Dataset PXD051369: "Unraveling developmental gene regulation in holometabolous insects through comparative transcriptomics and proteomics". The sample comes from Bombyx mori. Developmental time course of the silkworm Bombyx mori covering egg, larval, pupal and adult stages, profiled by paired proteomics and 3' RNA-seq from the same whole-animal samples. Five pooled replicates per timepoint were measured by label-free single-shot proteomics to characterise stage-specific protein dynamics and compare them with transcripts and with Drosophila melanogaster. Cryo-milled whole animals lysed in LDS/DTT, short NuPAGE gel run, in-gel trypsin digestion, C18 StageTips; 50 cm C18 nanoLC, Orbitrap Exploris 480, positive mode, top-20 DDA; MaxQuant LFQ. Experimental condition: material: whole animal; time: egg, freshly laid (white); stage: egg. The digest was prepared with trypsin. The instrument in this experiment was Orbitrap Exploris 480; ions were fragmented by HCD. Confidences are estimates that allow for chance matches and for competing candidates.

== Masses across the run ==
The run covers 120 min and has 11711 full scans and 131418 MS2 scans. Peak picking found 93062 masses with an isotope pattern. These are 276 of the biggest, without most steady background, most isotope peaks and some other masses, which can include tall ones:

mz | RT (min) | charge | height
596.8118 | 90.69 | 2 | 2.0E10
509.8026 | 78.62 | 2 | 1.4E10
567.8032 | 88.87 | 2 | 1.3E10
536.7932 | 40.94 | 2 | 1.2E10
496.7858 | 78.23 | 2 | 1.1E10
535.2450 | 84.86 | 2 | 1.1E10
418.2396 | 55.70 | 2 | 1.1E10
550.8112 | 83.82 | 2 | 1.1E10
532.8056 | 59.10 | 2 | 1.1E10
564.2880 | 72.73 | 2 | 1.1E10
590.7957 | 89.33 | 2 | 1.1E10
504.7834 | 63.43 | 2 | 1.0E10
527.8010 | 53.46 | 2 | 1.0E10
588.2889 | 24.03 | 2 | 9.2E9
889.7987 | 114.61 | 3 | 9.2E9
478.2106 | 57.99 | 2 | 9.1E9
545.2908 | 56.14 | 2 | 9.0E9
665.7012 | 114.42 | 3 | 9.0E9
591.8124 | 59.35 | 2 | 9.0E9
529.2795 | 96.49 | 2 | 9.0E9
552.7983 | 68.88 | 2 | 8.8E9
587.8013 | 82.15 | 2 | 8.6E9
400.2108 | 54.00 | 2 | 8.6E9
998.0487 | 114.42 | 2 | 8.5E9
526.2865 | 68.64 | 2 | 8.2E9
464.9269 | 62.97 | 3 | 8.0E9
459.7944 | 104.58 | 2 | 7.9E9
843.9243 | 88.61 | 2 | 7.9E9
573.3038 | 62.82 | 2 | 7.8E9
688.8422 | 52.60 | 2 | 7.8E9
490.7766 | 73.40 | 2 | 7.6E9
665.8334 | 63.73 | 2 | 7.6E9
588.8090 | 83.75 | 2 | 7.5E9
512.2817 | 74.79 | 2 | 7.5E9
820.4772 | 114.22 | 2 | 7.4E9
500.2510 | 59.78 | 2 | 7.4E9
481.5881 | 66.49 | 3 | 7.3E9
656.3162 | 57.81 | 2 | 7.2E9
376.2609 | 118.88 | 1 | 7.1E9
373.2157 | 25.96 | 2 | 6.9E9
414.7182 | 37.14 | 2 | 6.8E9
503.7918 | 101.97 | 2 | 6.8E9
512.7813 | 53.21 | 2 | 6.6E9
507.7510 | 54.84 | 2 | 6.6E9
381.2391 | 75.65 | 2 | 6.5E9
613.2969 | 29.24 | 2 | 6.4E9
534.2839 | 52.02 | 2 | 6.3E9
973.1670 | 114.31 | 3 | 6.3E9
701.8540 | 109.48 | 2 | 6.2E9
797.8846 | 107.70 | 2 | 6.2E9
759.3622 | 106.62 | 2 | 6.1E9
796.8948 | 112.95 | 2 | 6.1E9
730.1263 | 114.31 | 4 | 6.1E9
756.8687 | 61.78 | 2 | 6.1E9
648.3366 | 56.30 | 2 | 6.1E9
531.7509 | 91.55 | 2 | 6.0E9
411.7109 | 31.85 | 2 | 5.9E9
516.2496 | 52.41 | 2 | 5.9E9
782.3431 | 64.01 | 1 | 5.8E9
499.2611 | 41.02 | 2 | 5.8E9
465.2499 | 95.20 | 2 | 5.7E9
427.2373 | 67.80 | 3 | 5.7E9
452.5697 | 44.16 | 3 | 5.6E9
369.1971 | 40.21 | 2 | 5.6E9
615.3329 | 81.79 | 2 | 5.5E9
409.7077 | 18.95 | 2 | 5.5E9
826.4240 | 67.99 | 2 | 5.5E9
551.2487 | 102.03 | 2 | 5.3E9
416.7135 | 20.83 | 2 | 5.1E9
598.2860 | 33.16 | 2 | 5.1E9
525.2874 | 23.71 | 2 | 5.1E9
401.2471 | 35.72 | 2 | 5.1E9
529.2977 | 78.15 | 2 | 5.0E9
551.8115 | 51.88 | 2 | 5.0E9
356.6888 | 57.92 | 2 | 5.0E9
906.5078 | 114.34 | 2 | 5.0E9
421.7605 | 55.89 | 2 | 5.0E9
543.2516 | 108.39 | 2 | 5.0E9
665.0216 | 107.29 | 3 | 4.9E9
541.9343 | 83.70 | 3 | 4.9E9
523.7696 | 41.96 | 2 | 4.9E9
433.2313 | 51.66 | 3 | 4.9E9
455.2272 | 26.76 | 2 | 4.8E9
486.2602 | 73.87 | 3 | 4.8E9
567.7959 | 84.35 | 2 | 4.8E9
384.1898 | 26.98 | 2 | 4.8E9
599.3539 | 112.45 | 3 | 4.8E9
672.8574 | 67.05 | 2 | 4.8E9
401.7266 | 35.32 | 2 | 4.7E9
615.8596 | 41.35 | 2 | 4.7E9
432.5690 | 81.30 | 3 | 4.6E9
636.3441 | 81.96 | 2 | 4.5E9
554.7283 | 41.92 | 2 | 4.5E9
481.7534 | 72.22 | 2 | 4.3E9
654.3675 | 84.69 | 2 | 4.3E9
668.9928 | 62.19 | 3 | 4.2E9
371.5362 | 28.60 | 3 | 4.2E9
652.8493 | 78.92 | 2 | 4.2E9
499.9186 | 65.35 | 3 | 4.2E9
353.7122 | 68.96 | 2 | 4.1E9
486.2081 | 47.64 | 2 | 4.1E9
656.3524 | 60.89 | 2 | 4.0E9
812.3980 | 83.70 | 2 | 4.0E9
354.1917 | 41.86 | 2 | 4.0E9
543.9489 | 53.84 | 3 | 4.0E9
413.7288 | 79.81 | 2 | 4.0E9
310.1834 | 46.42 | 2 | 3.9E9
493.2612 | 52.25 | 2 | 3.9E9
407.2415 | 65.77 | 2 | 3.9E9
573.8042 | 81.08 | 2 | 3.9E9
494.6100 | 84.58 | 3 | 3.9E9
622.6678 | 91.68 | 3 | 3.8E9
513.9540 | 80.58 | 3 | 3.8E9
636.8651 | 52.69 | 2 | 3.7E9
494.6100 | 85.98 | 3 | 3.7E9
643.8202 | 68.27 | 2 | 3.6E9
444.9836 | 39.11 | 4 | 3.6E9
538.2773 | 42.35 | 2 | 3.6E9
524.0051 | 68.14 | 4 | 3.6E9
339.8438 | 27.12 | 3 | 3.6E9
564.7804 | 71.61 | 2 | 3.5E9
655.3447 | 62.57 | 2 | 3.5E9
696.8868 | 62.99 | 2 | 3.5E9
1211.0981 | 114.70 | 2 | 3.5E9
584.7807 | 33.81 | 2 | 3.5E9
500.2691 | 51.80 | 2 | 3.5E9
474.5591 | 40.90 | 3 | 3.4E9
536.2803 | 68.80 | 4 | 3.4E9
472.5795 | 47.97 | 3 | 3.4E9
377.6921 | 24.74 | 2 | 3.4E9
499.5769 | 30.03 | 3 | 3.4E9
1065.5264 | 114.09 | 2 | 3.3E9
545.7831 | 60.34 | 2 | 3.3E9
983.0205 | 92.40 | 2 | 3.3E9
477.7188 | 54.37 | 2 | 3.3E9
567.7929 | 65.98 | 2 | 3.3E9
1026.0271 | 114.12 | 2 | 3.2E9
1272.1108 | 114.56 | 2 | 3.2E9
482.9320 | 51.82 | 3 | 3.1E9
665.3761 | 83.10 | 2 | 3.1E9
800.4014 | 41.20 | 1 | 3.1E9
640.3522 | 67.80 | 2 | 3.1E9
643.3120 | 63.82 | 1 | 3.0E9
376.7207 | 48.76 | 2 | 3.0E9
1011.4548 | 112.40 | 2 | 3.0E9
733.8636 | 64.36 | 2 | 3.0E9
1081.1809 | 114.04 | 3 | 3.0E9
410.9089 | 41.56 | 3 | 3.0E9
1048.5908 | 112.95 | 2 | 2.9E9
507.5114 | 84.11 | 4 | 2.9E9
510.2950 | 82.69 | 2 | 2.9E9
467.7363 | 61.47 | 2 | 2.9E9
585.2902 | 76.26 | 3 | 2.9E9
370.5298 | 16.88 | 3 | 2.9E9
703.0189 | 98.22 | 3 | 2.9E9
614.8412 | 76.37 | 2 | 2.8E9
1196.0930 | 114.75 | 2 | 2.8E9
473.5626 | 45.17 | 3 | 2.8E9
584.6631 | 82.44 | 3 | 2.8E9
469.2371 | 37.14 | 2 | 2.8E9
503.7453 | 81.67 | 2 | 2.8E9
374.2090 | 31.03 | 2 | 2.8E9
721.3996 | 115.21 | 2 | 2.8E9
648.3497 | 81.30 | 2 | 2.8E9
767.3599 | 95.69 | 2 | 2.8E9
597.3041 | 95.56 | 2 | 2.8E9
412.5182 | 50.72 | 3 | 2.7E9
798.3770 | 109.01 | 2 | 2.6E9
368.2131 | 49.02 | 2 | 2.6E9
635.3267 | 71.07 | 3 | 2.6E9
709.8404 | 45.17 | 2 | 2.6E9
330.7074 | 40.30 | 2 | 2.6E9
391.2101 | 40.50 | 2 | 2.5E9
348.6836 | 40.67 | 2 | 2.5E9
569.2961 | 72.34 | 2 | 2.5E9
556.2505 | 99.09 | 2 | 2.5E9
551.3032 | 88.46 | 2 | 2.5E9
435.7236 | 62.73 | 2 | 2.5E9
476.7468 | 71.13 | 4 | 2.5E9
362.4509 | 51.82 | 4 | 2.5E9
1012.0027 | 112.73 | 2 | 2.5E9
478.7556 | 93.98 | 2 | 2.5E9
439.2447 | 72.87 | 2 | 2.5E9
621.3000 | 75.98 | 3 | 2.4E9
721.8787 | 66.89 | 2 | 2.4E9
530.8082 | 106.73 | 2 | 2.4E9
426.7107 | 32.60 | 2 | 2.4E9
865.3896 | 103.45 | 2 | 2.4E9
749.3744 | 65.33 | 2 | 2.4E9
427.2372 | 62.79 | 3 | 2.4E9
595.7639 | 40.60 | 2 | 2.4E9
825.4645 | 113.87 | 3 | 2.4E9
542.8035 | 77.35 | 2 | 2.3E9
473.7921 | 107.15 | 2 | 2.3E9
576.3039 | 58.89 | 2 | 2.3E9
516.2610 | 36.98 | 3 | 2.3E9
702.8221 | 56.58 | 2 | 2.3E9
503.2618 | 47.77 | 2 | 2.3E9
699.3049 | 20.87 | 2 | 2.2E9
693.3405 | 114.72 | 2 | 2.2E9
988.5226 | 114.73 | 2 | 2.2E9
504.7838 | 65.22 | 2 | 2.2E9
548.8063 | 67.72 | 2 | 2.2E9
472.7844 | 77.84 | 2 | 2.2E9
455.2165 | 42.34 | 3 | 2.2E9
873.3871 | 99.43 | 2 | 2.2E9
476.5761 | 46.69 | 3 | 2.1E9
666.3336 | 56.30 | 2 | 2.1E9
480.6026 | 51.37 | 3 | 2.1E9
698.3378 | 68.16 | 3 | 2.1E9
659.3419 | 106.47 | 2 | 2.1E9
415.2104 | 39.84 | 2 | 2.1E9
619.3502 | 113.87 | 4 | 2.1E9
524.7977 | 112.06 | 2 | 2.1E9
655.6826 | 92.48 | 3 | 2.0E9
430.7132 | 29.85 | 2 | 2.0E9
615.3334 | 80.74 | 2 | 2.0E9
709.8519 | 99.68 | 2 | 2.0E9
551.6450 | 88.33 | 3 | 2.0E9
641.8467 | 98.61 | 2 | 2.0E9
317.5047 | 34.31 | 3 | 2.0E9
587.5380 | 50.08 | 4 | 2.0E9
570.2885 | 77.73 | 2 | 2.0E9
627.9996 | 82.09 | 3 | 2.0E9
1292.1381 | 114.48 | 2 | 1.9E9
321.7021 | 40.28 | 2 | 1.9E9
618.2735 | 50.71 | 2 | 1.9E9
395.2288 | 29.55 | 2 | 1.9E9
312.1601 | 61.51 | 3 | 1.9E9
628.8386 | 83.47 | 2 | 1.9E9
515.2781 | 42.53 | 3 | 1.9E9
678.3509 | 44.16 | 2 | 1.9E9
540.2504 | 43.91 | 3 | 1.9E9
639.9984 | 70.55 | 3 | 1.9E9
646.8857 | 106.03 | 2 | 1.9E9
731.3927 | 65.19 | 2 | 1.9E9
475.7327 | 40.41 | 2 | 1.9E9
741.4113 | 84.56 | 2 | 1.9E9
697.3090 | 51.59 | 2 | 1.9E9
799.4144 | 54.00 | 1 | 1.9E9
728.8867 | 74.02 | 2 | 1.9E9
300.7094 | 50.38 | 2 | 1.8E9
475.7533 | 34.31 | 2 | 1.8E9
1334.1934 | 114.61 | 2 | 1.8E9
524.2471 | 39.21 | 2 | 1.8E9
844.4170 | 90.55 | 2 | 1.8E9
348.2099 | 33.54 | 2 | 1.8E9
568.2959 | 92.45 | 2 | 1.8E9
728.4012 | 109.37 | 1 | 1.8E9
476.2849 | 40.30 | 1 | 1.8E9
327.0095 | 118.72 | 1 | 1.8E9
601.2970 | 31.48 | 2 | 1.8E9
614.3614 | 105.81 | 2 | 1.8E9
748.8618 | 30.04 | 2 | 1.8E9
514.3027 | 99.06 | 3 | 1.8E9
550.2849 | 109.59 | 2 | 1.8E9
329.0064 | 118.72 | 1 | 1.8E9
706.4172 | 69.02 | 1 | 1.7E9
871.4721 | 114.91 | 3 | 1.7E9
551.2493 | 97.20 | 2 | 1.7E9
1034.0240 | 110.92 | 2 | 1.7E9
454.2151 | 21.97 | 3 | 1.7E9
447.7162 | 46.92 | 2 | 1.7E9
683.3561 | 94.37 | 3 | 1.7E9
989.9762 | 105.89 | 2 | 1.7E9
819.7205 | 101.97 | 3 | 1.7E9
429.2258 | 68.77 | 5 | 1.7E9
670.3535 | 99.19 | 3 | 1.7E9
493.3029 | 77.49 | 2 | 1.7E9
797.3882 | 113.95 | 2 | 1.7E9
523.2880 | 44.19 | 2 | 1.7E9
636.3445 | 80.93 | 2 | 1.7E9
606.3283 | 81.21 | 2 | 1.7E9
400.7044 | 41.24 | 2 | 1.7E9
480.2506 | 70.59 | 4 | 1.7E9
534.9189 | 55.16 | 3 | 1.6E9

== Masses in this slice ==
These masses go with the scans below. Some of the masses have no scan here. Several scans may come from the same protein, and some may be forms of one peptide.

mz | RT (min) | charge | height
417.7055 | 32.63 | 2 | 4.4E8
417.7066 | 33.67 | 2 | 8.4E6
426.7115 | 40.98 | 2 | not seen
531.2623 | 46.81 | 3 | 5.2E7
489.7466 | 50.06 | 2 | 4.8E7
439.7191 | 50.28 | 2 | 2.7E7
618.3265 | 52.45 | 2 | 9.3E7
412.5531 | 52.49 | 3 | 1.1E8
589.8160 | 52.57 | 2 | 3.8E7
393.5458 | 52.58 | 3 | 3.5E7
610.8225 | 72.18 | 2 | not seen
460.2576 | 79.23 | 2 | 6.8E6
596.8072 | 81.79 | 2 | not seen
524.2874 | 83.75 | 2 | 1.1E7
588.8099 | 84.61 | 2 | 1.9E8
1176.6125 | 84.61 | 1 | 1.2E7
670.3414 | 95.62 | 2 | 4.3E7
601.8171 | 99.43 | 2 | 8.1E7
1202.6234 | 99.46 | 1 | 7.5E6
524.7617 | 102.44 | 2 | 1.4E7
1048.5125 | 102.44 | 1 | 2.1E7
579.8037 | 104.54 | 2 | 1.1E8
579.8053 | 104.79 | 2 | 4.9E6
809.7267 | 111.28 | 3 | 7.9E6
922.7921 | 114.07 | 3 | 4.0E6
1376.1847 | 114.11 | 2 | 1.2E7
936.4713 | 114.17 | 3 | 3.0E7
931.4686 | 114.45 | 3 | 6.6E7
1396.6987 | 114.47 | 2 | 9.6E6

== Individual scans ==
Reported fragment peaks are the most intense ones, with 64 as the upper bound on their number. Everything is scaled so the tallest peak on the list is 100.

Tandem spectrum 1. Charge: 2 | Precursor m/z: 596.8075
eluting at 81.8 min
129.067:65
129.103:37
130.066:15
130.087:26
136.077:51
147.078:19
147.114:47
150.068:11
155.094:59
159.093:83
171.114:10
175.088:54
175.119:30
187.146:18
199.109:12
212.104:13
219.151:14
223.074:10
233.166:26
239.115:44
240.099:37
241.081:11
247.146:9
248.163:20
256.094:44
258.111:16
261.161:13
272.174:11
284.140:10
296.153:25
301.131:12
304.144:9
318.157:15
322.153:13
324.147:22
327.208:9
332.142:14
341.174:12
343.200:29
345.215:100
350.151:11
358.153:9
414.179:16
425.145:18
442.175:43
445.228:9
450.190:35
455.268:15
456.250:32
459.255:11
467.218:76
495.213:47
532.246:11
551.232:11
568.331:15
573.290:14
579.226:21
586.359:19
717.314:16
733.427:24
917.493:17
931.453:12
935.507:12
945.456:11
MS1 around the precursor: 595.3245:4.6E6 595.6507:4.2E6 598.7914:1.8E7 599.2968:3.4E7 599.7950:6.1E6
First choice: EQW[+15.9949]FLQPTK - high, 90%
From: Low molecular mass lipoprotein 4 (LP4, Q00801) (or a close relative)
Fragment ions:
345.215,y3
159.093,Imm-W
147.114,y1
442.175,b3-H2O
240.099,b2-H2O
129.103,y1-H2O
456.250,y4-NH3
130.087,y1-NH3
733.427,y6
248.163,y2
586.359,y5
917.493,y7-H2O
258.111,b2
455.268,y4-H2O
935.507,y7
945.456,b7
459.255,y7-H2O++
241.081,b2-NH3
327.208,y3-H2O

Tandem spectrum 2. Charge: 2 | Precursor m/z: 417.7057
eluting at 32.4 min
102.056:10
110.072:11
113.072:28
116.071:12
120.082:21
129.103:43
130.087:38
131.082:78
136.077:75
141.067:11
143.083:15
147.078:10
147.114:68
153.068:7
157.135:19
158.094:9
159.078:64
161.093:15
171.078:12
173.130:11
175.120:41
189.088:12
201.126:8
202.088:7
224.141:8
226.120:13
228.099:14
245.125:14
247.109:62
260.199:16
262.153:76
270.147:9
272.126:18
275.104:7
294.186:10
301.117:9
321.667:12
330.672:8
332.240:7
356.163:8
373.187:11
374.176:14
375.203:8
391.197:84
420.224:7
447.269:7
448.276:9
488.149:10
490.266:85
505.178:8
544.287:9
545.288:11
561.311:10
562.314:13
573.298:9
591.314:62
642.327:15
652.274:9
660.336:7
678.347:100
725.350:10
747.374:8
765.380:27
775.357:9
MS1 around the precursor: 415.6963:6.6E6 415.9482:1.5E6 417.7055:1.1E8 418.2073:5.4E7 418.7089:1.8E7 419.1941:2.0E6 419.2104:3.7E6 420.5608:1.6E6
First choice: unidentified

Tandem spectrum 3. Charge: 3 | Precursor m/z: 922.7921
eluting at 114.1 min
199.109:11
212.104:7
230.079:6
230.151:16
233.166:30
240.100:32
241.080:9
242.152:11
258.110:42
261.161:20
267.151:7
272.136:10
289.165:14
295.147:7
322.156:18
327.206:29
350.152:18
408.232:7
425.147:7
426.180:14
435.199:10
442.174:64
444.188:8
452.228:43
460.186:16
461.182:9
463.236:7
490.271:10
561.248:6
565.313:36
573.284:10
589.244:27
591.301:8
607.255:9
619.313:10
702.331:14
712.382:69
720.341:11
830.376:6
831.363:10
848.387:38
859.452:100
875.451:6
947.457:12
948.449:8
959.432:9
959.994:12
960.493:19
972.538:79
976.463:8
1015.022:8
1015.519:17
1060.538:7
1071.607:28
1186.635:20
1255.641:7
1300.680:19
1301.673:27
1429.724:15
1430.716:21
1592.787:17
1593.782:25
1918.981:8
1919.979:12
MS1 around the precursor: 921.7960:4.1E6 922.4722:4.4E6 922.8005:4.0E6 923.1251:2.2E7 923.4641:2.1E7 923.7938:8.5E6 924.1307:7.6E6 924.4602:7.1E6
First choice: EQW[+15.9949]FLQPTKYENDVLFFIYNR - moderate, 75%
From: Low molecular mass lipoprotein 4 (LP4, Q00801) (or a close relative), if the peptide is right
Fragment ions:
859.452,y6
972.538,y7
712.382,y5
442.174,b3-H2O
452.228,y3
258.110,b2
565.313,y4
240.100,b2-H2O
233.166,int FL-CO
327.206,int PTK
1071.607,y8
589.244,b4-H2O
1301.673,y10 isotope
1593.782,y12 isotope
1430.716,y11 isotope
261.161,int FL
1186.635,y9
960.493,y15++ isotope
1300.680,y10
322.156,int W[+15.9949]F-CO
350.152,int W[+15.9949]F
1015.519,y16-NH3++
1592.787,y12
230.151,int TK
460.186,b3
1429.724,y11
289.165,y2
702.331,b5-H2O
1919.979,y15 isotope
959.994,y15++
720.341,b5
199.109,int PT
242.152,int LQ
490.271,int PTKY
619.313,int PTKYE
272.136,y2-NH3
435.199,y3-NH3
607.255,b4
591.301,int QW[+15.9949]FL
1918.981,y15
1015.022,y16-H2O++
267.151,int FF-CO
463.236,int W[+15.9949]FL
408.232,int LFF
295.147,int FF
230.079,int ND

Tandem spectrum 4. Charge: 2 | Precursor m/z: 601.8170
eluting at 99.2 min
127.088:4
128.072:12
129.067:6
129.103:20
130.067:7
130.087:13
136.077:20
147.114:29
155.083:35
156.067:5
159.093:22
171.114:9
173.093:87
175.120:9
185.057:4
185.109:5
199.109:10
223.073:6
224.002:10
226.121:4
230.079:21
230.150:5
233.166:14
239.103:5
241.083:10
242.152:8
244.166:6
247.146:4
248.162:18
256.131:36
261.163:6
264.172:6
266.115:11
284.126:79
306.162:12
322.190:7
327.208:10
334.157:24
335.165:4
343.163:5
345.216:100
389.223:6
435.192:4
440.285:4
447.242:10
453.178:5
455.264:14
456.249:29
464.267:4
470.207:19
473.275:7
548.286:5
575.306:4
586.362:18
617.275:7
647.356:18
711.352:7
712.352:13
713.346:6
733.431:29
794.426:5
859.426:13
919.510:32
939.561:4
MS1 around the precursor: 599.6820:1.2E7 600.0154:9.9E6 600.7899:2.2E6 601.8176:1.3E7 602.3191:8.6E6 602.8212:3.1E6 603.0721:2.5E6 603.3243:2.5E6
Against scan 1, the neutral mass is about 10.02 Da heavier. Shared peaks include that scan's y1, y2, y3, y5 and y6.
First choice: [+26.0157]-EQWFLQPTK - high, 90%
From: Low molecular mass lipoprotein 4 (LP4, Q00801) (or a close relative)
Fragment ions:
345.216,y3
284.126,b2
256.131,a2
919.510,y7
147.114,y1
733.431,y6
456.249,y4-NH3
334.157,int WF
159.093,Imm-W
129.103,y1-H2O
470.207,b3
248.162,y2
586.362,y5
233.166,int FL-CO
455.264,y4-H2O
712.352,b5-H2O
130.087,y1-NH3
128.072,a1
306.162,int WF-CO
266.115,b2-H2O
327.208,y3-H2O
199.109,int PT
447.242,int WFL
171.114,int PT-CO
242.152,int LQ
473.275,y4
617.275,b4
261.163,int FL
389.223,int FLQ
156.067,b1
453.178,b3-NH3
230.150,y2-H2O
575.306,int QWFL
226.121,int QP

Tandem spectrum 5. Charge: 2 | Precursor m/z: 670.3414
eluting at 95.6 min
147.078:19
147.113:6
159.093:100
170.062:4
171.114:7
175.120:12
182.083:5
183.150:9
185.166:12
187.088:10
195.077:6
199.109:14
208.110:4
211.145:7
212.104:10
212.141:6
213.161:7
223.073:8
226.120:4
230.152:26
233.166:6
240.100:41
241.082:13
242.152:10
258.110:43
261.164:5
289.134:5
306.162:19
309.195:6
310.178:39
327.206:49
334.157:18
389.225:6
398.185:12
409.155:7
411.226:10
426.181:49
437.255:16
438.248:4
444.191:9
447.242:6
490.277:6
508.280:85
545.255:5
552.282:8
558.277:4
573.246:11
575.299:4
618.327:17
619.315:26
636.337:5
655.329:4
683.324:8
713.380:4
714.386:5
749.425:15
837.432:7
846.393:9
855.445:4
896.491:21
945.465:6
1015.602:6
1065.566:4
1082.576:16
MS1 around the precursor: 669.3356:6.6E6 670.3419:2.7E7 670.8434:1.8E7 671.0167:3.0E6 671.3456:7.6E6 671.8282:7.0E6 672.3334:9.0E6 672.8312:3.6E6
First choice: EQWFLQPTKY - very high, 99%
From: Low molecular mass lipoprotein 4 (LP4, Q00801) (or a close relative)
Fragment ions:
159.093,Imm-W
508.280,y4
426.181,b3-H2O
327.206,int PTK
258.110,b2
240.100,b2-H2O
310.178,y2
619.315,y5-NH3
230.152,int TK
896.491,y7
306.162,int WF-CO
334.157,int WF
618.327,y5-H2O
1082.576,y8
749.425,y6
199.109,int PT
241.082,b2-NH3
573.246,b4-H2O
411.226,y3
242.152,int LQ
444.191,b3
171.114,int PT-CO
212.141,int TK-H2O
447.242,int WFL
233.166,int FL-CO
309.195,int PTK-H2O
182.083,y1
261.164,int FL
636.337,y5
575.299,int QWFL
226.120,int QP

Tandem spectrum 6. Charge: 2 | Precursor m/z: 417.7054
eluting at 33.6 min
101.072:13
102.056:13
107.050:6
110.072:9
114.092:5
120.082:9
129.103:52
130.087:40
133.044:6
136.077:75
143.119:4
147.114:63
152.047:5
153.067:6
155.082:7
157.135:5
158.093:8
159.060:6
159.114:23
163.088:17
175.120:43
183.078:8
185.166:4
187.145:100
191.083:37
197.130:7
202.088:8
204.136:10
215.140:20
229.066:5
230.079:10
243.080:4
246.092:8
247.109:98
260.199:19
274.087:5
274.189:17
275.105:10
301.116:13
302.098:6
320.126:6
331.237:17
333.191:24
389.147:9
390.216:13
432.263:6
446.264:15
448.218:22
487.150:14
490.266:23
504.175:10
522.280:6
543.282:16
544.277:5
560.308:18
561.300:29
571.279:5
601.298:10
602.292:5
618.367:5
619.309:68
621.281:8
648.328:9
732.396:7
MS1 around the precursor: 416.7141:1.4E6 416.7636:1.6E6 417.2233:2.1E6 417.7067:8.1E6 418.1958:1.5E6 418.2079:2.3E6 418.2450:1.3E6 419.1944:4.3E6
First choice: [-18.0106]-EYNDALK - moderate, 75%
From: Low molecular mass lipoprotein 4 (LP4, Q00801), if the peptide is right
Fragment ions:
247.109,a2
136.077,Imm-Y
147.114,y1
129.103,y1-H2O
130.087,y1-NH3
260.199,y2
560.308,y5
331.237,y3
543.282,y5-NH3
446.264,y4
487.150,b4-NH3
301.116,int NDA
102.056,Imm-E
275.105,b2
504.175,b4
389.147,b3

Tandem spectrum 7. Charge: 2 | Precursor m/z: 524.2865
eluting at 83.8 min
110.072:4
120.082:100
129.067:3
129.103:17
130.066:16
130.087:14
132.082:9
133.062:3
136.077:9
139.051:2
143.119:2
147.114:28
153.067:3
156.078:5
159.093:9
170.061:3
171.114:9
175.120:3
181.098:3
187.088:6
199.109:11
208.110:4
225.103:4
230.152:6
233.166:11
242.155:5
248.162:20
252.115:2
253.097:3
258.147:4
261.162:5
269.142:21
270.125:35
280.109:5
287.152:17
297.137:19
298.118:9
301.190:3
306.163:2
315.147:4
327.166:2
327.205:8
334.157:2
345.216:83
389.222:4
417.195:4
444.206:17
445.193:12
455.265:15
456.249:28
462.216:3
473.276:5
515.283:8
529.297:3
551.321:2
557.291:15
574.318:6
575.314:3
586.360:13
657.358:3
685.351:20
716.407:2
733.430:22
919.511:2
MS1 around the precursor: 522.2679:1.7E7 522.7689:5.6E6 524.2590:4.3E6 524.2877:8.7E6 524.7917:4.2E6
Against scan 1, this peptide measures about 145.04 Da lighter. Recurring here: that scan's y1, y2, y3, y5 and y6.
First choice: QWFLQPTK - very high, 99%
From: Low molecular mass lipoprotein 4 (LP4, Q00801) (or a close relative)
Fragment ions:
120.082,Imm-F
345.216,y3
456.249,y4-NH3
147.114,y1
733.430,y6
248.162,y2
685.351,b5-H2O
297.137,b2-H2O
129.103,y1-H2O
444.206,b3-H2O
287.152,a2
557.291,b4-H2O
455.265,y4-H2O
130.087,y1-NH3
586.360,y5
445.193,b3-NH3
233.166,int FL-CO
199.109,int PT
171.114,int PT-CO
159.093,Imm-W
298.118,b2-NH3
327.205,y3-H2O
515.283,prec-H2O++
230.152,y2-H2O
473.276,y4
261.162,int FL
315.147,b2
389.222,int FLQ
181.098,int PT-H2O
462.216,b3
334.157,int WF
919.511,y7
716.407,y6-NH3
327.166,int QPT
306.163,int WF-CO

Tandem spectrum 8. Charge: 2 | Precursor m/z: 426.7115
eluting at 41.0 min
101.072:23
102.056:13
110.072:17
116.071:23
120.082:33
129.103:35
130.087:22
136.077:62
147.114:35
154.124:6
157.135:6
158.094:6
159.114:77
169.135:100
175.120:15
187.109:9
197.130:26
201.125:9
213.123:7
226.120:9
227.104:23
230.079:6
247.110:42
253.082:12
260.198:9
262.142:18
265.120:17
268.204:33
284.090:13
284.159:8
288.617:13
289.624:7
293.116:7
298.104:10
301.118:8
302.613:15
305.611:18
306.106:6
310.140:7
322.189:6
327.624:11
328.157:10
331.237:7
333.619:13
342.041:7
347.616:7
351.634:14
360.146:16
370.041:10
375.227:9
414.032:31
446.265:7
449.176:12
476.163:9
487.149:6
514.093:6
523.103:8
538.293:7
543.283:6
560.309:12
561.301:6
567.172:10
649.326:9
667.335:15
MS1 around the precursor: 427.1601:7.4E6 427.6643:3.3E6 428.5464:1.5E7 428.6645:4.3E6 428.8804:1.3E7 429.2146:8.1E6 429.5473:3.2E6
First choice: EYNDALK - very high, 99%
From: Low molecular mass lipoprotein 4 (LP4, Q00801)
Fragment ions:
136.077,Imm-Y
147.114,y1
129.103,y1-H2O
130.087,y1-NH3
265.120,a2
102.056,a1
560.309,y5
260.198,y2
446.265,y4
293.116,b2
331.237,y3
543.283,y5-NH3

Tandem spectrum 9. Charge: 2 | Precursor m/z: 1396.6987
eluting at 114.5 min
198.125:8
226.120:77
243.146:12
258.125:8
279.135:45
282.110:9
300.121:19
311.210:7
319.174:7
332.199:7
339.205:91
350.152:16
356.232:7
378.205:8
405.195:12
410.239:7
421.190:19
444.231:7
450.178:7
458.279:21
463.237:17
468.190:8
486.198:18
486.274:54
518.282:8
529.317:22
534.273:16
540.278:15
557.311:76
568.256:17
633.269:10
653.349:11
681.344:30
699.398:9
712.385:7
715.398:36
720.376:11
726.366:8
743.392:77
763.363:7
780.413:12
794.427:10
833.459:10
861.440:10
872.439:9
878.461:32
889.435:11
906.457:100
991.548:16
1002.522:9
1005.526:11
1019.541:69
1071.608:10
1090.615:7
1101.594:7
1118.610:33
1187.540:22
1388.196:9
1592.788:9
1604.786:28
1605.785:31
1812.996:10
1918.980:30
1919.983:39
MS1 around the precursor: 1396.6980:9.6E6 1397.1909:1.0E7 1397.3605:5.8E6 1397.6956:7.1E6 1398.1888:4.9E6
First choice: [+42.0106]-EQWFLQPTKYENDVLFFIYNR - very low, 35%
From: Low molecular mass lipoprotein 4 (LP4, Q00801) (or a close relative), if the peptide is right
Fragment ions:
1919.983,y15 isotope
1918.980,y15
300.121,b2
486.198,b3
633.269,b4
1071.608,y8
282.110,b2-H2O
1592.788,y12
1388.196,prec-NH3++
468.190,b3-H2O
712.385,y5

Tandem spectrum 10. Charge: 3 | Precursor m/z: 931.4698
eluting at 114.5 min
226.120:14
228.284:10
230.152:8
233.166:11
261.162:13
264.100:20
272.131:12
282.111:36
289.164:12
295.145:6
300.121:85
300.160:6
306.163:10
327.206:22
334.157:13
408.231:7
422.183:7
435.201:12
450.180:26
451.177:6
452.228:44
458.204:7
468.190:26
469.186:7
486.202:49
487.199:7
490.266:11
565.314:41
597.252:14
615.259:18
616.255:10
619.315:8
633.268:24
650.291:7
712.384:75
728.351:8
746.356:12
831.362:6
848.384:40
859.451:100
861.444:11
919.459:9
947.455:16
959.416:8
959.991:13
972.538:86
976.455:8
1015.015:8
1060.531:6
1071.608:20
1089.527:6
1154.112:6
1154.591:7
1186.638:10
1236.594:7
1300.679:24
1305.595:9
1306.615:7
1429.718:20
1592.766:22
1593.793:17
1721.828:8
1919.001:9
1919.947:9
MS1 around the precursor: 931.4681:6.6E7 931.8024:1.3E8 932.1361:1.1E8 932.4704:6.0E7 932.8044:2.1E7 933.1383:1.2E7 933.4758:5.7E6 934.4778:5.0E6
First choice: [+42.0106]-EQWFLQPTKYENDVLFFIYNR - high, 85%
From: Low molecular mass lipoprotein 4 (LP4, Q00801) (or a close relative)
Fragment ions:
859.451,y6
972.538,y7
300.121,b2
712.384,y5
486.202,b3
452.228,y3
565.314,y4
282.111,b2-H2O
468.190,b3-H2O
633.268,b4
1300.679,y10
327.206,int PTK
1429.718,y11
1071.608,y8
615.259,b4-H2O
226.120,int QP
334.157,int WF
261.162,int FL
959.991,y15++
746.356,b5
435.201,y3-NH3
289.164,y2
233.166,int FL-CO
490.266,int PTKY
306.163,int WF-CO
1186.638,y9
1919.001,y15
1015.015,y16-H2O++
619.315,int PTKYE
230.152,int TK
728.351,b5-H2O
408.231,int LFF
458.204,a3
1154.112,y18++
295.145,int FF

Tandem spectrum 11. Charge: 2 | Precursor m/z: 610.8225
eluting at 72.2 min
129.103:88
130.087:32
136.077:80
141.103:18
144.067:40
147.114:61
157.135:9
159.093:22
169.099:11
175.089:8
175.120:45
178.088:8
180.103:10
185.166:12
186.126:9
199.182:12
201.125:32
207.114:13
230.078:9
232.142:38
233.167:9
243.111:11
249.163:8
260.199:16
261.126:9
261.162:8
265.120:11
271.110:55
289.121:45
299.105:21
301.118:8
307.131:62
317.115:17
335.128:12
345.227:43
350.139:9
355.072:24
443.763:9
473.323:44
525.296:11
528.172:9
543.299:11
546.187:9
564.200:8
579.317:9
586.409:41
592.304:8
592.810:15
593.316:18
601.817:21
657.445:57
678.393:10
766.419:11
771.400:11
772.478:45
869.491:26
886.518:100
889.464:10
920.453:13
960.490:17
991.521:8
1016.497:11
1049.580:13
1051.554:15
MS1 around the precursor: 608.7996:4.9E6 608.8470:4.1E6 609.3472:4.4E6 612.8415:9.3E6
First choice: [+42.0106]-EYNDALKLGR - high, 85%
From: Low molecular mass lipoprotein 4 (LP4, Q00801)
Fragment ions:
886.518,y8
136.077,Imm-Y
307.131,a2
657.445,y6
175.120,y1
772.478,y7
473.323,y4
345.227,y3
586.409,y5
144.067,a1
232.142,y2
869.491,y8-NH3
601.817,prec-H2O++
317.115,b2-H2O
1049.580,y9
335.128,b2
525.296,y9++
443.763,y8++
230.078,int ND
546.187,b4-H2O
564.200,b4
301.118,int NDA

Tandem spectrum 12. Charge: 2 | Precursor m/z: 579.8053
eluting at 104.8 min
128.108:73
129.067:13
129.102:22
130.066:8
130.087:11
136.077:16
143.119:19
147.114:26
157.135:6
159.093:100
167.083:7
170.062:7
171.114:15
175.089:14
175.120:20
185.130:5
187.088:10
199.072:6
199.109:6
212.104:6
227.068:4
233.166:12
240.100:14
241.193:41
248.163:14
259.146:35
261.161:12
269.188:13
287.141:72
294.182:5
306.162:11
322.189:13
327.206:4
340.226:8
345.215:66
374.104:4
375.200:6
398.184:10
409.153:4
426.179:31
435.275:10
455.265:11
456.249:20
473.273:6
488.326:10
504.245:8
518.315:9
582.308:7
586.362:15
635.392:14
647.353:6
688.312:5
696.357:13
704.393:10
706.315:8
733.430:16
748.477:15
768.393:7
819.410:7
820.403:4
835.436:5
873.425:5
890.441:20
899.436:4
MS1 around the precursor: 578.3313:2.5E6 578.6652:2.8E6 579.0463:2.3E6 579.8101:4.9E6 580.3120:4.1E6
Relative to scan 1, the neutral mass is about 34.00 Da lighter. Shared peaks include that scan's y1, y2, y3, y5 and y6.
First choice: [-18.0106]-EQWFLQPTK - moderate, 75%
From: Low molecular mass lipoprotein 4 (LP4, Q00801) (or a close relative), if the peptide is right
Fragment ions:
159.093,Imm-W
345.215,y3
426.179,b3
147.114,y1
129.102,y1-H2O
456.249,y4-NH3
733.430,y6
586.362,y5
240.100,b2
248.163,y2
130.087,y1-NH3
455.265,y4-H2O
398.184,a3
473.273,y4
212.104,a2
409.153,b3-NH3
327.206,y3-H2O

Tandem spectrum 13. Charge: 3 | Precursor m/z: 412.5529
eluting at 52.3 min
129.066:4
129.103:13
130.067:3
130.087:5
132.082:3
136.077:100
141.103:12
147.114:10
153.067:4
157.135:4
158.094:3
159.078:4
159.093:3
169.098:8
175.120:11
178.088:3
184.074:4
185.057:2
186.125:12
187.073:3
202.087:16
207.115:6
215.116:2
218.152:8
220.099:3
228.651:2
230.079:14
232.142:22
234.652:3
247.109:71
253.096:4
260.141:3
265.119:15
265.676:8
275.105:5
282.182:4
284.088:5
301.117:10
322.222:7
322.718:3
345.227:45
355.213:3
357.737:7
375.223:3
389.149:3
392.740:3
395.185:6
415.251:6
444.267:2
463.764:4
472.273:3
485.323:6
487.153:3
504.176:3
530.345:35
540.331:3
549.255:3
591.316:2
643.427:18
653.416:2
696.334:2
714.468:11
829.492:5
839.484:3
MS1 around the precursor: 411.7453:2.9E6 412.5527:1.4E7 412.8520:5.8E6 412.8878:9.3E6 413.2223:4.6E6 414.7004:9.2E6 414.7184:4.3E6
Against scan 11, the neutral mass is about 15.01 Da heavier. Recurring here: scan 11's y1, y2 and y3.
First choice: EYNDALK[+57.0215]LGR - high, 90%
From: Low molecular mass lipoprotein 4 (LP4, Q00801)
Fragment ions:
136.077,Imm-Y
345.227,y3
530.345,y4
232.142,y2
643.427,y5
265.119,a2
230.079,int ND
175.120,y1
714.468,y6
301.117,int NDA
265.676,y4++
357.737,y6++
322.222,y5++
415.251,y7++
829.492,y7
275.105,b2-H2O
159.078,int DA-CO
463.764,y8-NH3++
389.149,b3-H2O
472.273,y8++
158.094,y1-NH3
504.176,b4-H2O
187.073,int DA
215.116,y2-NH3

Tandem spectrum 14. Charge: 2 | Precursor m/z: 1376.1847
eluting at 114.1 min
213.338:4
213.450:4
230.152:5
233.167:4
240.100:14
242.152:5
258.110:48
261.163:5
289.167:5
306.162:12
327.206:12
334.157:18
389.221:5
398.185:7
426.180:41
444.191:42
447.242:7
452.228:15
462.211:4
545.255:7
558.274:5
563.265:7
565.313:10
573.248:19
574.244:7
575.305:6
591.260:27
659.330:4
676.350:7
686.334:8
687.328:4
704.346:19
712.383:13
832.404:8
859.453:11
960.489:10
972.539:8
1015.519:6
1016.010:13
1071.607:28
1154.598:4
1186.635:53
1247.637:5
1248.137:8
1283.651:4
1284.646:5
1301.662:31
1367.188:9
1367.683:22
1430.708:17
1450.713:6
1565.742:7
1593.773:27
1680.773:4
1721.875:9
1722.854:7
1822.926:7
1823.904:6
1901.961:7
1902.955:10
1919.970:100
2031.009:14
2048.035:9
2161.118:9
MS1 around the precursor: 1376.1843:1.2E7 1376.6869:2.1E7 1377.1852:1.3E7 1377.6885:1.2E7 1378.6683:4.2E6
Relative to scan 10, this peptide measures about 41.03 Da lighter. Recurring here: scan 10's y2, y3, y4, y5, y6, y7, y8 and y9.
First choice: EQWFLQPTKYEN[+0.9840]DVLFFIYNR - very high, 99%
From: Low molecular mass lipoprotein 4 (LP4, Q00801) (or a close relative)
Fragment ions:
1919.970,y15
1186.635,y9
258.110,b2
444.191,b3
426.180,b3-H2O
1301.662,y10
1071.607,y8
1593.773,y12
591.260,b4
1367.683,prec-NH3++
573.248,b4-H2O
704.346,b5
334.157,int WF
1430.708,y11
452.228,y3
2031.009,y16-NH3
240.100,b2-H2O
1016.010,y16-NH3++
712.383,y5
306.162,int WF-CO
327.206,int PTK
859.453,y6
1902.955,y15-NH3
565.313,y4
960.489,y15++
1367.188,prec-H2O++
2161.118,y17
1721.875,y13
2048.035,y16
832.404,b6
1248.137,y19++ isotope
972.539,y7
686.334,b5-H2O
447.242,int WFL
563.265,a4
1565.742,b12
676.350,a5
1822.926,y14
1901.961,y15-H2O
575.305,int QWFL
1015.519,y16-H2O++
1450.713,b11
230.152,int TK
289.167,y2
1247.637,y19++
389.221,int FLQ
242.152,int LQ
261.163,int FL
1284.646,y10-NH3
233.167,int FL-CO
1154.598,y18++
1283.651,y10-H2O
1680.773,b13

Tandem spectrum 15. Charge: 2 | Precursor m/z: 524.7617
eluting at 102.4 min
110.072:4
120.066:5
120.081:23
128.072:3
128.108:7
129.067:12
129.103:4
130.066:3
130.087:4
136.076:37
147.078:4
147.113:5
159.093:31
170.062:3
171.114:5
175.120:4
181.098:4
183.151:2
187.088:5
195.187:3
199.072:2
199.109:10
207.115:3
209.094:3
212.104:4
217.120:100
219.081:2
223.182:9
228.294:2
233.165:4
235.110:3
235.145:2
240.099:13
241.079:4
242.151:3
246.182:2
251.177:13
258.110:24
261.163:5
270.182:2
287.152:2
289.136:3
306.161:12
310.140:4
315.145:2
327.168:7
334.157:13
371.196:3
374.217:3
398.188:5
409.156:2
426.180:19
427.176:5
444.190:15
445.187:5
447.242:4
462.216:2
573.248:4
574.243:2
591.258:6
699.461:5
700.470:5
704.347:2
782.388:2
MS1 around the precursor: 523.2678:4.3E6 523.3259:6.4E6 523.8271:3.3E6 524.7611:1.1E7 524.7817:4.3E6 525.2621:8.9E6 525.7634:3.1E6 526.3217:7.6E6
Relative to scan 5, this peptide measures about 291.16 Da lighter. Shared peaks include that scan's b2 and b3. Moved by the same mass: that scan's y3 to 120.066 (y1 here), y4 to 217.120 (y2 here).
First choice: EQWFLQPT - very high, 99%
From: Low molecular mass lipoprotein 4 (LP4, Q00801) (or a close relative)
Fragment ions:
217.120,y2
159.093,Imm-W
258.110,b2
120.081,Imm-F
426.180,b3-H2O
444.190,b3
240.099,b2-H2O
334.157,int WF
306.161,int WF-CO
199.109,y2-H2O
327.168,y3-H2O
591.258,b4
120.066,y1
261.163,int FL
573.248,b4-H2O
233.165,int FL-CO
447.242,int WFL
242.151,int LQ
315.145,int QW
287.152,int QW-CO
704.347,b5
462.216,int QWF

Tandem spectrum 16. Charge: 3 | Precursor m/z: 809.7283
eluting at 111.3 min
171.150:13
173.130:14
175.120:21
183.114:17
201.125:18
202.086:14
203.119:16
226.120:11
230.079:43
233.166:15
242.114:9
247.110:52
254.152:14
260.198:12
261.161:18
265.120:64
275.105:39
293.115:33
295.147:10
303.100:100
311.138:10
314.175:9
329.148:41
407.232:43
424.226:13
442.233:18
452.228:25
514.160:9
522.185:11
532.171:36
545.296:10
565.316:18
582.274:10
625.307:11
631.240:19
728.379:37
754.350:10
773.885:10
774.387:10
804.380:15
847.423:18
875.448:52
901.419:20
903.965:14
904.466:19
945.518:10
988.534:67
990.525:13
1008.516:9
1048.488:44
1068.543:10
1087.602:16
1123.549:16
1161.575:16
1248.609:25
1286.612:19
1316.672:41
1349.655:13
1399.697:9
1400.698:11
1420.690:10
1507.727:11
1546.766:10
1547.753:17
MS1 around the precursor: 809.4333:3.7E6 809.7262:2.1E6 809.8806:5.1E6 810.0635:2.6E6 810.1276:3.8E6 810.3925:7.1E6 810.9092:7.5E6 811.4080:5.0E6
First choice: YENDVLFFIYN[+0.9840]REYNDALK - high, 90%; YENDVLFFIYNREYN[+0.9840]DALK - very low, 5%
From: Low molecular mass lipoprotein 4 (LP4, Q00801)
Fragment ions, taking the likeliest candidate:
265.120,a2
275.105,b2-H2O
293.115,b2
904.466,y14++ isotope
1286.612,y10
847.423,y13++
1123.549,y9
903.965,y14++
260.198,y2
1400.698,y11 isotope
522.185,b4
774.387,y12++ isotope
1546.766,y12
773.885,y12++
1399.697,y11
1008.516,y8

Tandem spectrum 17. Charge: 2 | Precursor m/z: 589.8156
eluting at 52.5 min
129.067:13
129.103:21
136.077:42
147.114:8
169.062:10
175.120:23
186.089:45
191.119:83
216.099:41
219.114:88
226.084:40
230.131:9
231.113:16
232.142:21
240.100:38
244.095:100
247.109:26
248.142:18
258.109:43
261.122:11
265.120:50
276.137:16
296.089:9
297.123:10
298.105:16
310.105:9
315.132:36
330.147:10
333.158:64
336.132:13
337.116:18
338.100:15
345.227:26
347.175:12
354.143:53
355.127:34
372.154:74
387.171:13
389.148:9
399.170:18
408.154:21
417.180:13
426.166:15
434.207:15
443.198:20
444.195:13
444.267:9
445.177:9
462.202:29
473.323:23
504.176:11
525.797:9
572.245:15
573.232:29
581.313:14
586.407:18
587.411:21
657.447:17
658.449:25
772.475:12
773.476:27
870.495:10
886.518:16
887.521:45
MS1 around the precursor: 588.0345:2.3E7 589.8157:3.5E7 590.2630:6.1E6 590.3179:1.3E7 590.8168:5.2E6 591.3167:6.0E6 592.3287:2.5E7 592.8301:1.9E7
Compared with scan 13, this peptide measures about 57.02 Da lighter. The peaks in common include scan 13's y1, y2 and y3. Moved by the same mass: scan 13's y4 to 473.323, y5 to 586.407, y6 to 657.447, y7 to 772.475.
First choice: EYNDALKLGR - very high, 99%
From: Low molecular mass lipoprotein 4 (LP4, Q00801)
Fragment ions:
265.120,a2
136.077,Imm-Y
345.227,y3
473.323,y4
175.120,y1
232.142,y2
586.407,y5
657.447,y6
886.518,y8
772.475,y7
504.176,b4-H2O
389.148,b3-H2O

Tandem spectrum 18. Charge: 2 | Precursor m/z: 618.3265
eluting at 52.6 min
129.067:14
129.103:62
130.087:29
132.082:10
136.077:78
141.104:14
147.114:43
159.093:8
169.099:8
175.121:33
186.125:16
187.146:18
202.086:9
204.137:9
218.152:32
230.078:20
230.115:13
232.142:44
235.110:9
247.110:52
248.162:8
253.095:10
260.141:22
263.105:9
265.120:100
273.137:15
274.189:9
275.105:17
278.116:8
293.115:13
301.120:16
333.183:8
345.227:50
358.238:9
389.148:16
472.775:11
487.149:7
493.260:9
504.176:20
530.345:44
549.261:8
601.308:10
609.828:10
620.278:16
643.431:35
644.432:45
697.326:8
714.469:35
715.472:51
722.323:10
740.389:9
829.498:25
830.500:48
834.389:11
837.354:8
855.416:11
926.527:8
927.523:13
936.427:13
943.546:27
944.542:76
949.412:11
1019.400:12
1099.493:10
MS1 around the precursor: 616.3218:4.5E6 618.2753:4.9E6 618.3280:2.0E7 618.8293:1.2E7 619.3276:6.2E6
Same neutral mass as scan 13, in a different charge state and at about the same time. Recurring here: that scan's y1, y2, y3, y4, y5, y6 and y7.
First choice: EYNDALK[+57.0215]LGR - moderate, 75%
From: Low molecular mass lipoprotein 4 (LP4, Q00801), if the peptide is right
Fragment ions:
265.120,a2
136.077,Imm-Y
345.227,y3
530.345,y4
232.142,y2
643.431,y5
714.469,y6
175.121,y1
943.546,y8
829.498,y7
504.176,b4-H2O
275.105,b2-H2O
389.148,b3-H2O
293.115,b2

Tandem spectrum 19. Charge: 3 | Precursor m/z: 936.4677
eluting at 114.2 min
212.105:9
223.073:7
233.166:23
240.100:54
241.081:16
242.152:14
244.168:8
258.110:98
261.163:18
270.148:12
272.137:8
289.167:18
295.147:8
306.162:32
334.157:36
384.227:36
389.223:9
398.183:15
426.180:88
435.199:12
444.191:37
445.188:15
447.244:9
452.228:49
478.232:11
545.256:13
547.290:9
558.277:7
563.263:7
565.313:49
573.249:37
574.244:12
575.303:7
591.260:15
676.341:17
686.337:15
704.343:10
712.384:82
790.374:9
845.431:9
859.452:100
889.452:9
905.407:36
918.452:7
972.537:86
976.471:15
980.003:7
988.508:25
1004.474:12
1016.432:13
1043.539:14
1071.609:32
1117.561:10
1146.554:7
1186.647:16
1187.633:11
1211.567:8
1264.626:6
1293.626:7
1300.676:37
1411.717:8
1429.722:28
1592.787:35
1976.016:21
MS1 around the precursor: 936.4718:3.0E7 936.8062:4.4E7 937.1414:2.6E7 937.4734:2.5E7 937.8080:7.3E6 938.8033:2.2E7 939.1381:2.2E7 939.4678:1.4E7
Relative to scan 10, the neutral mass is about 14.99 Da heavier. The peaks in common include that scan's y4, y5, y6, y7, y8, y9, y10 and y11.
First choice: EQWFLQPTK[+57.0215]YENDVLFFIYNR - high, 90%
From: Low molecular mass lipoprotein 4 (LP4, Q00801) (or a close relative)
Fragment ions:
859.452,y6
258.110,b2
426.180,b3-H2O
972.537,y7
712.384,y5
240.100,b2-H2O
452.228,y3
565.313,y4
444.191,b3
573.249,b4-H2O
1300.676,y10
384.227,int PTK[+57.0215]
334.157,int WF
1592.787,y12
1071.609,y8
306.162,int WF-CO
1429.722,y11
988.508,y15++
233.166,int FL-CO
1976.016,y15
261.163,int FL
289.167,y2
241.081,b2-NH3
1186.647,y9
686.337,b5-H2O
591.260,b4
242.152,int LQ
1043.539,y16-H2O++
435.199,y3-NH3
478.232,int K[+57.0215]YE
704.343,b5
547.290,int PTK[+57.0215]Y
889.452,y13++
447.244,int WFL
790.374,int PTK[+57.0215]YEN
389.223,int FLQ
295.147,int FF
272.137,y2-NH3
1411.717,y11-H2O
575.303,int QWFL
563.263,a4
980.003,y15-NH3++

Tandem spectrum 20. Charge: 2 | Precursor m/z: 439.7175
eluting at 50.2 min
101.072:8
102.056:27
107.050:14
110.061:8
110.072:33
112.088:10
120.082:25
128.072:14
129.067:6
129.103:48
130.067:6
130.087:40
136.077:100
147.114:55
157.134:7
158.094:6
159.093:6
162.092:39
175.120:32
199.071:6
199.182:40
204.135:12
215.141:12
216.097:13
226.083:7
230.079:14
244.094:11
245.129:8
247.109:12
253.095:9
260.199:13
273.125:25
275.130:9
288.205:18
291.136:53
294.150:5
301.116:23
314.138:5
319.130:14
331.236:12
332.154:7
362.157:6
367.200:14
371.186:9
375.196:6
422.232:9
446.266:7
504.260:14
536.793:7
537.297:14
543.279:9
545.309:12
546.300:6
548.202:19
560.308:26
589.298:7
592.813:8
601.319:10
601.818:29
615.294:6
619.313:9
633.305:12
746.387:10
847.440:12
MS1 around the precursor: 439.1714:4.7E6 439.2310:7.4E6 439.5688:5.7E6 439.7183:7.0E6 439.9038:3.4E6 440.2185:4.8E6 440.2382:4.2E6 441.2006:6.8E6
Compared with scan 8, this peptide measures about 26.01 Da heavier. The peaks in common include scan 8's y1, y2, y3, y4 and y5. Shifted by that mass: scan 8's b2 to 319.130.
First choice: [+26.0157]-EYNDALK - high, 85%
From: Low molecular mass lipoprotein 4 (LP4, Q00801)
Fragment ions:
136.077,Imm-Y
147.114,y1
291.136,a2
129.103,y1-H2O
130.087,y1-NH3
102.056,Imm-E
560.308,y5
301.116,int NDA
548.202,b4
319.130,b2
128.072,a1
260.199,y2
331.236,y3
543.279,y5-NH3
446.266,y4

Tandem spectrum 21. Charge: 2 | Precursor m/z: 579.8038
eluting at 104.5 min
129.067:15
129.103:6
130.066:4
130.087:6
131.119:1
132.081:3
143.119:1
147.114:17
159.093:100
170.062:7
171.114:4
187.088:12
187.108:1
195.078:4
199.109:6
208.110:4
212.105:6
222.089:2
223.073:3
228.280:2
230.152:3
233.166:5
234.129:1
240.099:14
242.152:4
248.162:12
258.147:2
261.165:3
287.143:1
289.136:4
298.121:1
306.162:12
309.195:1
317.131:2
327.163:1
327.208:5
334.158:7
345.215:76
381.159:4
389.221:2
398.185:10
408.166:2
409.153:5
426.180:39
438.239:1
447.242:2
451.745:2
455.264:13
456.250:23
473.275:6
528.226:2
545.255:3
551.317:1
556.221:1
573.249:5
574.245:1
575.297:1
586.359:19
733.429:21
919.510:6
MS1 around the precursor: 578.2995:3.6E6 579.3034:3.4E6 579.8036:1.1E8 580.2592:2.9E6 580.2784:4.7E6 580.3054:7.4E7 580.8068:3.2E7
Relative to scan 1, the neutral mass is about 34.01 Da lighter. Recurring here: scan 1's y1, y2, y3, y5 and y6.
First choice: [-18.0106]-EQWFLQPTK - moderate, 75%
From: Low molecular mass lipoprotein 4 (LP4, Q00801) (or a close relative), if the peptide is right
Fragment ions:
159.093,Imm-W
345.215,y3
426.180,b3
456.250,y4-NH3
733.429,y6
586.359,y5
147.114,y1
240.099,b2
455.264,y4-H2O
248.162,y2
306.162,int WF-CO
398.185,a3
334.158,int WF
129.103,y1-H2O
212.105,a2
473.275,y4
199.109,int PT
919.510,y7
130.087,y1-NH3
573.249,b4
409.153,b3-NH3
327.208,y3-H2O
242.152,int LQ
171.114,int PT-CO
545.255,a4
230.152,y2-H2O
223.073,b2-NH3
451.745,y7-NH3++
389.221,int FLQ
447.242,int WFL
222.089,b2-H2O
408.166,b3-H2O
556.221,b4-NH3
575.297,int QWFL

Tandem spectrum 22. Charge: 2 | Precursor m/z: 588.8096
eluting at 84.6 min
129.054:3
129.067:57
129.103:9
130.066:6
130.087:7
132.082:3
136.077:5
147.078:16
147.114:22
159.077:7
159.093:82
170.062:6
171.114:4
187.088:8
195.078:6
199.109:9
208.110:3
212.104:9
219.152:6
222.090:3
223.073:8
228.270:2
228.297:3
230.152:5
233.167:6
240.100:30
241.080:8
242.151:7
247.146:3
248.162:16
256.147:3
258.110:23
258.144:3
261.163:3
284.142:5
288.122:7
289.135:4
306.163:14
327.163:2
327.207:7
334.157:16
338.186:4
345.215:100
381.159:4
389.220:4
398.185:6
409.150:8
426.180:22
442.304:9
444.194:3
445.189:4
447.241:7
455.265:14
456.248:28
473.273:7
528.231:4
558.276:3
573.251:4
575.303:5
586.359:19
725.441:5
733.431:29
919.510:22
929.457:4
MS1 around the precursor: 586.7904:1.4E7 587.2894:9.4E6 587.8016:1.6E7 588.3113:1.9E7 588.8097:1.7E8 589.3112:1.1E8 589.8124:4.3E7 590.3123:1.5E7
Relative to scan 1, this peptide measures about 16.00 Da lighter. The peaks in common include that scan's b2, y1, y2, y3, y5 and y6. Shifted by that mass: scan 1's b7 to 929.457, y7 to 919.510.
First choice: EQWFLQPTK - very high, 99%
From: Low molecular mass lipoprotein 4 (LP4, Q00801) (or a close relative)
Fragment ions:
345.215,y3
159.093,Imm-W
240.100,b2-H2O
733.431,y6
456.248,y4-NH3
258.110,b2
147.114,y1
919.510,y7
426.180,b3-H2O
586.359,y5
248.162,y2
334.157,int WF
306.163,int WF-CO
455.265,y4-H2O
199.109,int PT
129.103,y1-H2O
241.080,b2-NH3
447.241,int WFL
242.151,int LQ
327.207,y3-H2O
473.273,y4
130.087,y1-NH3
233.167,int FL-CO
230.152,y2-H2O
575.303,int QWFL
389.220,int FLQ
171.114,int PT-CO
573.251,b4-H2O
929.457,b7
444.194,b3
261.163,int FL

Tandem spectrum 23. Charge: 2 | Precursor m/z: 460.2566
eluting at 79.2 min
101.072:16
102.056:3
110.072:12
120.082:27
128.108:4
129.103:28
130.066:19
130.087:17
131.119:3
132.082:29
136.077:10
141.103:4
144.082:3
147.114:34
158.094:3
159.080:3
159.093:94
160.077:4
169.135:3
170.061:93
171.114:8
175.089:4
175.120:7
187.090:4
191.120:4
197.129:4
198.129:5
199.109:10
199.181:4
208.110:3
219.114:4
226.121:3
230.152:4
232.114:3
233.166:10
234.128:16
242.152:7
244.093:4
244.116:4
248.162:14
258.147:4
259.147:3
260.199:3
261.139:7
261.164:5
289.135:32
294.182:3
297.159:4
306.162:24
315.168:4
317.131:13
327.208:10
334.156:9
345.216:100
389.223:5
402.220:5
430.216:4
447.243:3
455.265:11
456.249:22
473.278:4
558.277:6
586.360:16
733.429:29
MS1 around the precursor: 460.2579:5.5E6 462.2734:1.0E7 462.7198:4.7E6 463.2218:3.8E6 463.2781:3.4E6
Compared with scan 7, the neutral mass is about 128.06 Da lighter. Recurring here: scan 7's y1, y2, y3, y4, y5 and y6. Moved by the same mass: that scan's b3 to 334.156 (b2 here).
First choice: WFLQPTK - very high, 99%
From: Low molecular mass lipoprotein 4 (LP4, Q00801) (or a close relative)
Fragment ions:
345.216,y3
159.093,Imm-W
147.114,y1
733.429,y6
129.103,y1-H2O
120.082,Imm-F
306.162,a2
456.249,y4-NH3
130.087,y1-NH3
586.360,y5
101.072,Imm-Q
248.162,y2
455.265,y4-H2O
327.208,y3-H2O
199.109,int PT
334.156,b2
171.114,int PT-CO
242.152,int LQ
558.277,b4-NH3
389.223,int FLQ
230.152,y2-H2O
473.278,y4
226.121,int QP
447.243,b3

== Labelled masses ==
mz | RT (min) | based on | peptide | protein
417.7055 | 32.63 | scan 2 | no label | -
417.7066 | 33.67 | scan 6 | [-18.0106]-EYNDALK (uncertain) | LP4, if the peptide is right
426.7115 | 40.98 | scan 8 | EYNDALK | LP4
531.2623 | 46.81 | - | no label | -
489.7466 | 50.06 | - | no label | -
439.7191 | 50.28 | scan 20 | [+26.0157]-EYNDALK | LP4
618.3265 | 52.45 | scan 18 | EYNDALK[+57.0215]LGR (uncertain) | LP4, if the peptide is right
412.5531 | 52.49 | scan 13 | EYNDALK[+57.0215]LGR | LP4
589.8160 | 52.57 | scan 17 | EYNDALKLGR | LP4
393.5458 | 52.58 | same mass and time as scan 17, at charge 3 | EYNDALKLGR | LP4
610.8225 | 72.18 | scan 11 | [+42.0106]-EYNDALKLGR | LP4
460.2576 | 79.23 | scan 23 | WFLQPTK | LP4 (or a close relative)
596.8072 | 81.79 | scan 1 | EQW[+15.9949]FLQPTK | LP4 (or a close relative)
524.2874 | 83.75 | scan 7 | QWFLQPTK | LP4 (or a close relative)
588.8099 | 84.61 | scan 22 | EQWFLQPTK | LP4 (or a close relative)
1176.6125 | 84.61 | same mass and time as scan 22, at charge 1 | EQWFLQPTK | LP4 (or a close relative)
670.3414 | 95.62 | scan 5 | EQWFLQPTKY | LP4 (or a close relative)
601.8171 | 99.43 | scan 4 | [+26.0157]-EQWFLQPTK | LP4 (or a close relative)
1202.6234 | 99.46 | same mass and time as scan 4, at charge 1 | [+26.0157]-EQWFLQPTK | LP4 (or a close relative)
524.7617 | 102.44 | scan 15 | EQWFLQPT | LP4 (or a close relative)
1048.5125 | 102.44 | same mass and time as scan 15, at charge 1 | EQWFLQPT | LP4 (or a close relative)
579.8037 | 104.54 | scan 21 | [-18.0106]-EQWFLQPTK (uncertain) | LP4 (or a close relative), if the peptide is right
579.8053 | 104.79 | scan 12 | [-18.0106]-EQWFLQPTK (uncertain) | LP4 (or a close relative), if the peptide is right
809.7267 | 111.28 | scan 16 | YENDVLFFIYN[+0.9840]REYNDALK (site uncertain) | LP4
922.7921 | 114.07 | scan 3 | EQW[+15.9949]FLQPTKYENDVLFFIYNR (uncertain) | LP4 (or a close relative), if the peptide is right
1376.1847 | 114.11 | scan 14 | EQWFLQPTKYEN[+0.9840]DVLFFIYNR | LP4 (or a close relative)
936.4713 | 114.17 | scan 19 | EQWFLQPTK[+57.0215]YENDVLFFIYNR | LP4 (or a close relative)
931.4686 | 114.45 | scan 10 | [+42.0106]-EQWFLQPTKYENDVLFFIYNR | LP4 (or a close relative)
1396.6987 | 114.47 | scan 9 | [+42.0106]-EQWFLQPTKYENDVLFFIYNR (only a guess) | LP4 (or a close relative), if the peptide is right

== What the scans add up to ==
- Scans 1, 4, 5, 7, 8, 10, 11, 13, 14, 15, 16, 17, 19, 20, 22 and 23: 9 peptides of Low molecular mass lipoprotein 4 (LP4, Q00801). These scans cover residues 202-232 of its 263 residues. 6 of the peptides could also come from a close relative. Scans 3, 6, 9, 12, 18 and 21 may belong here too.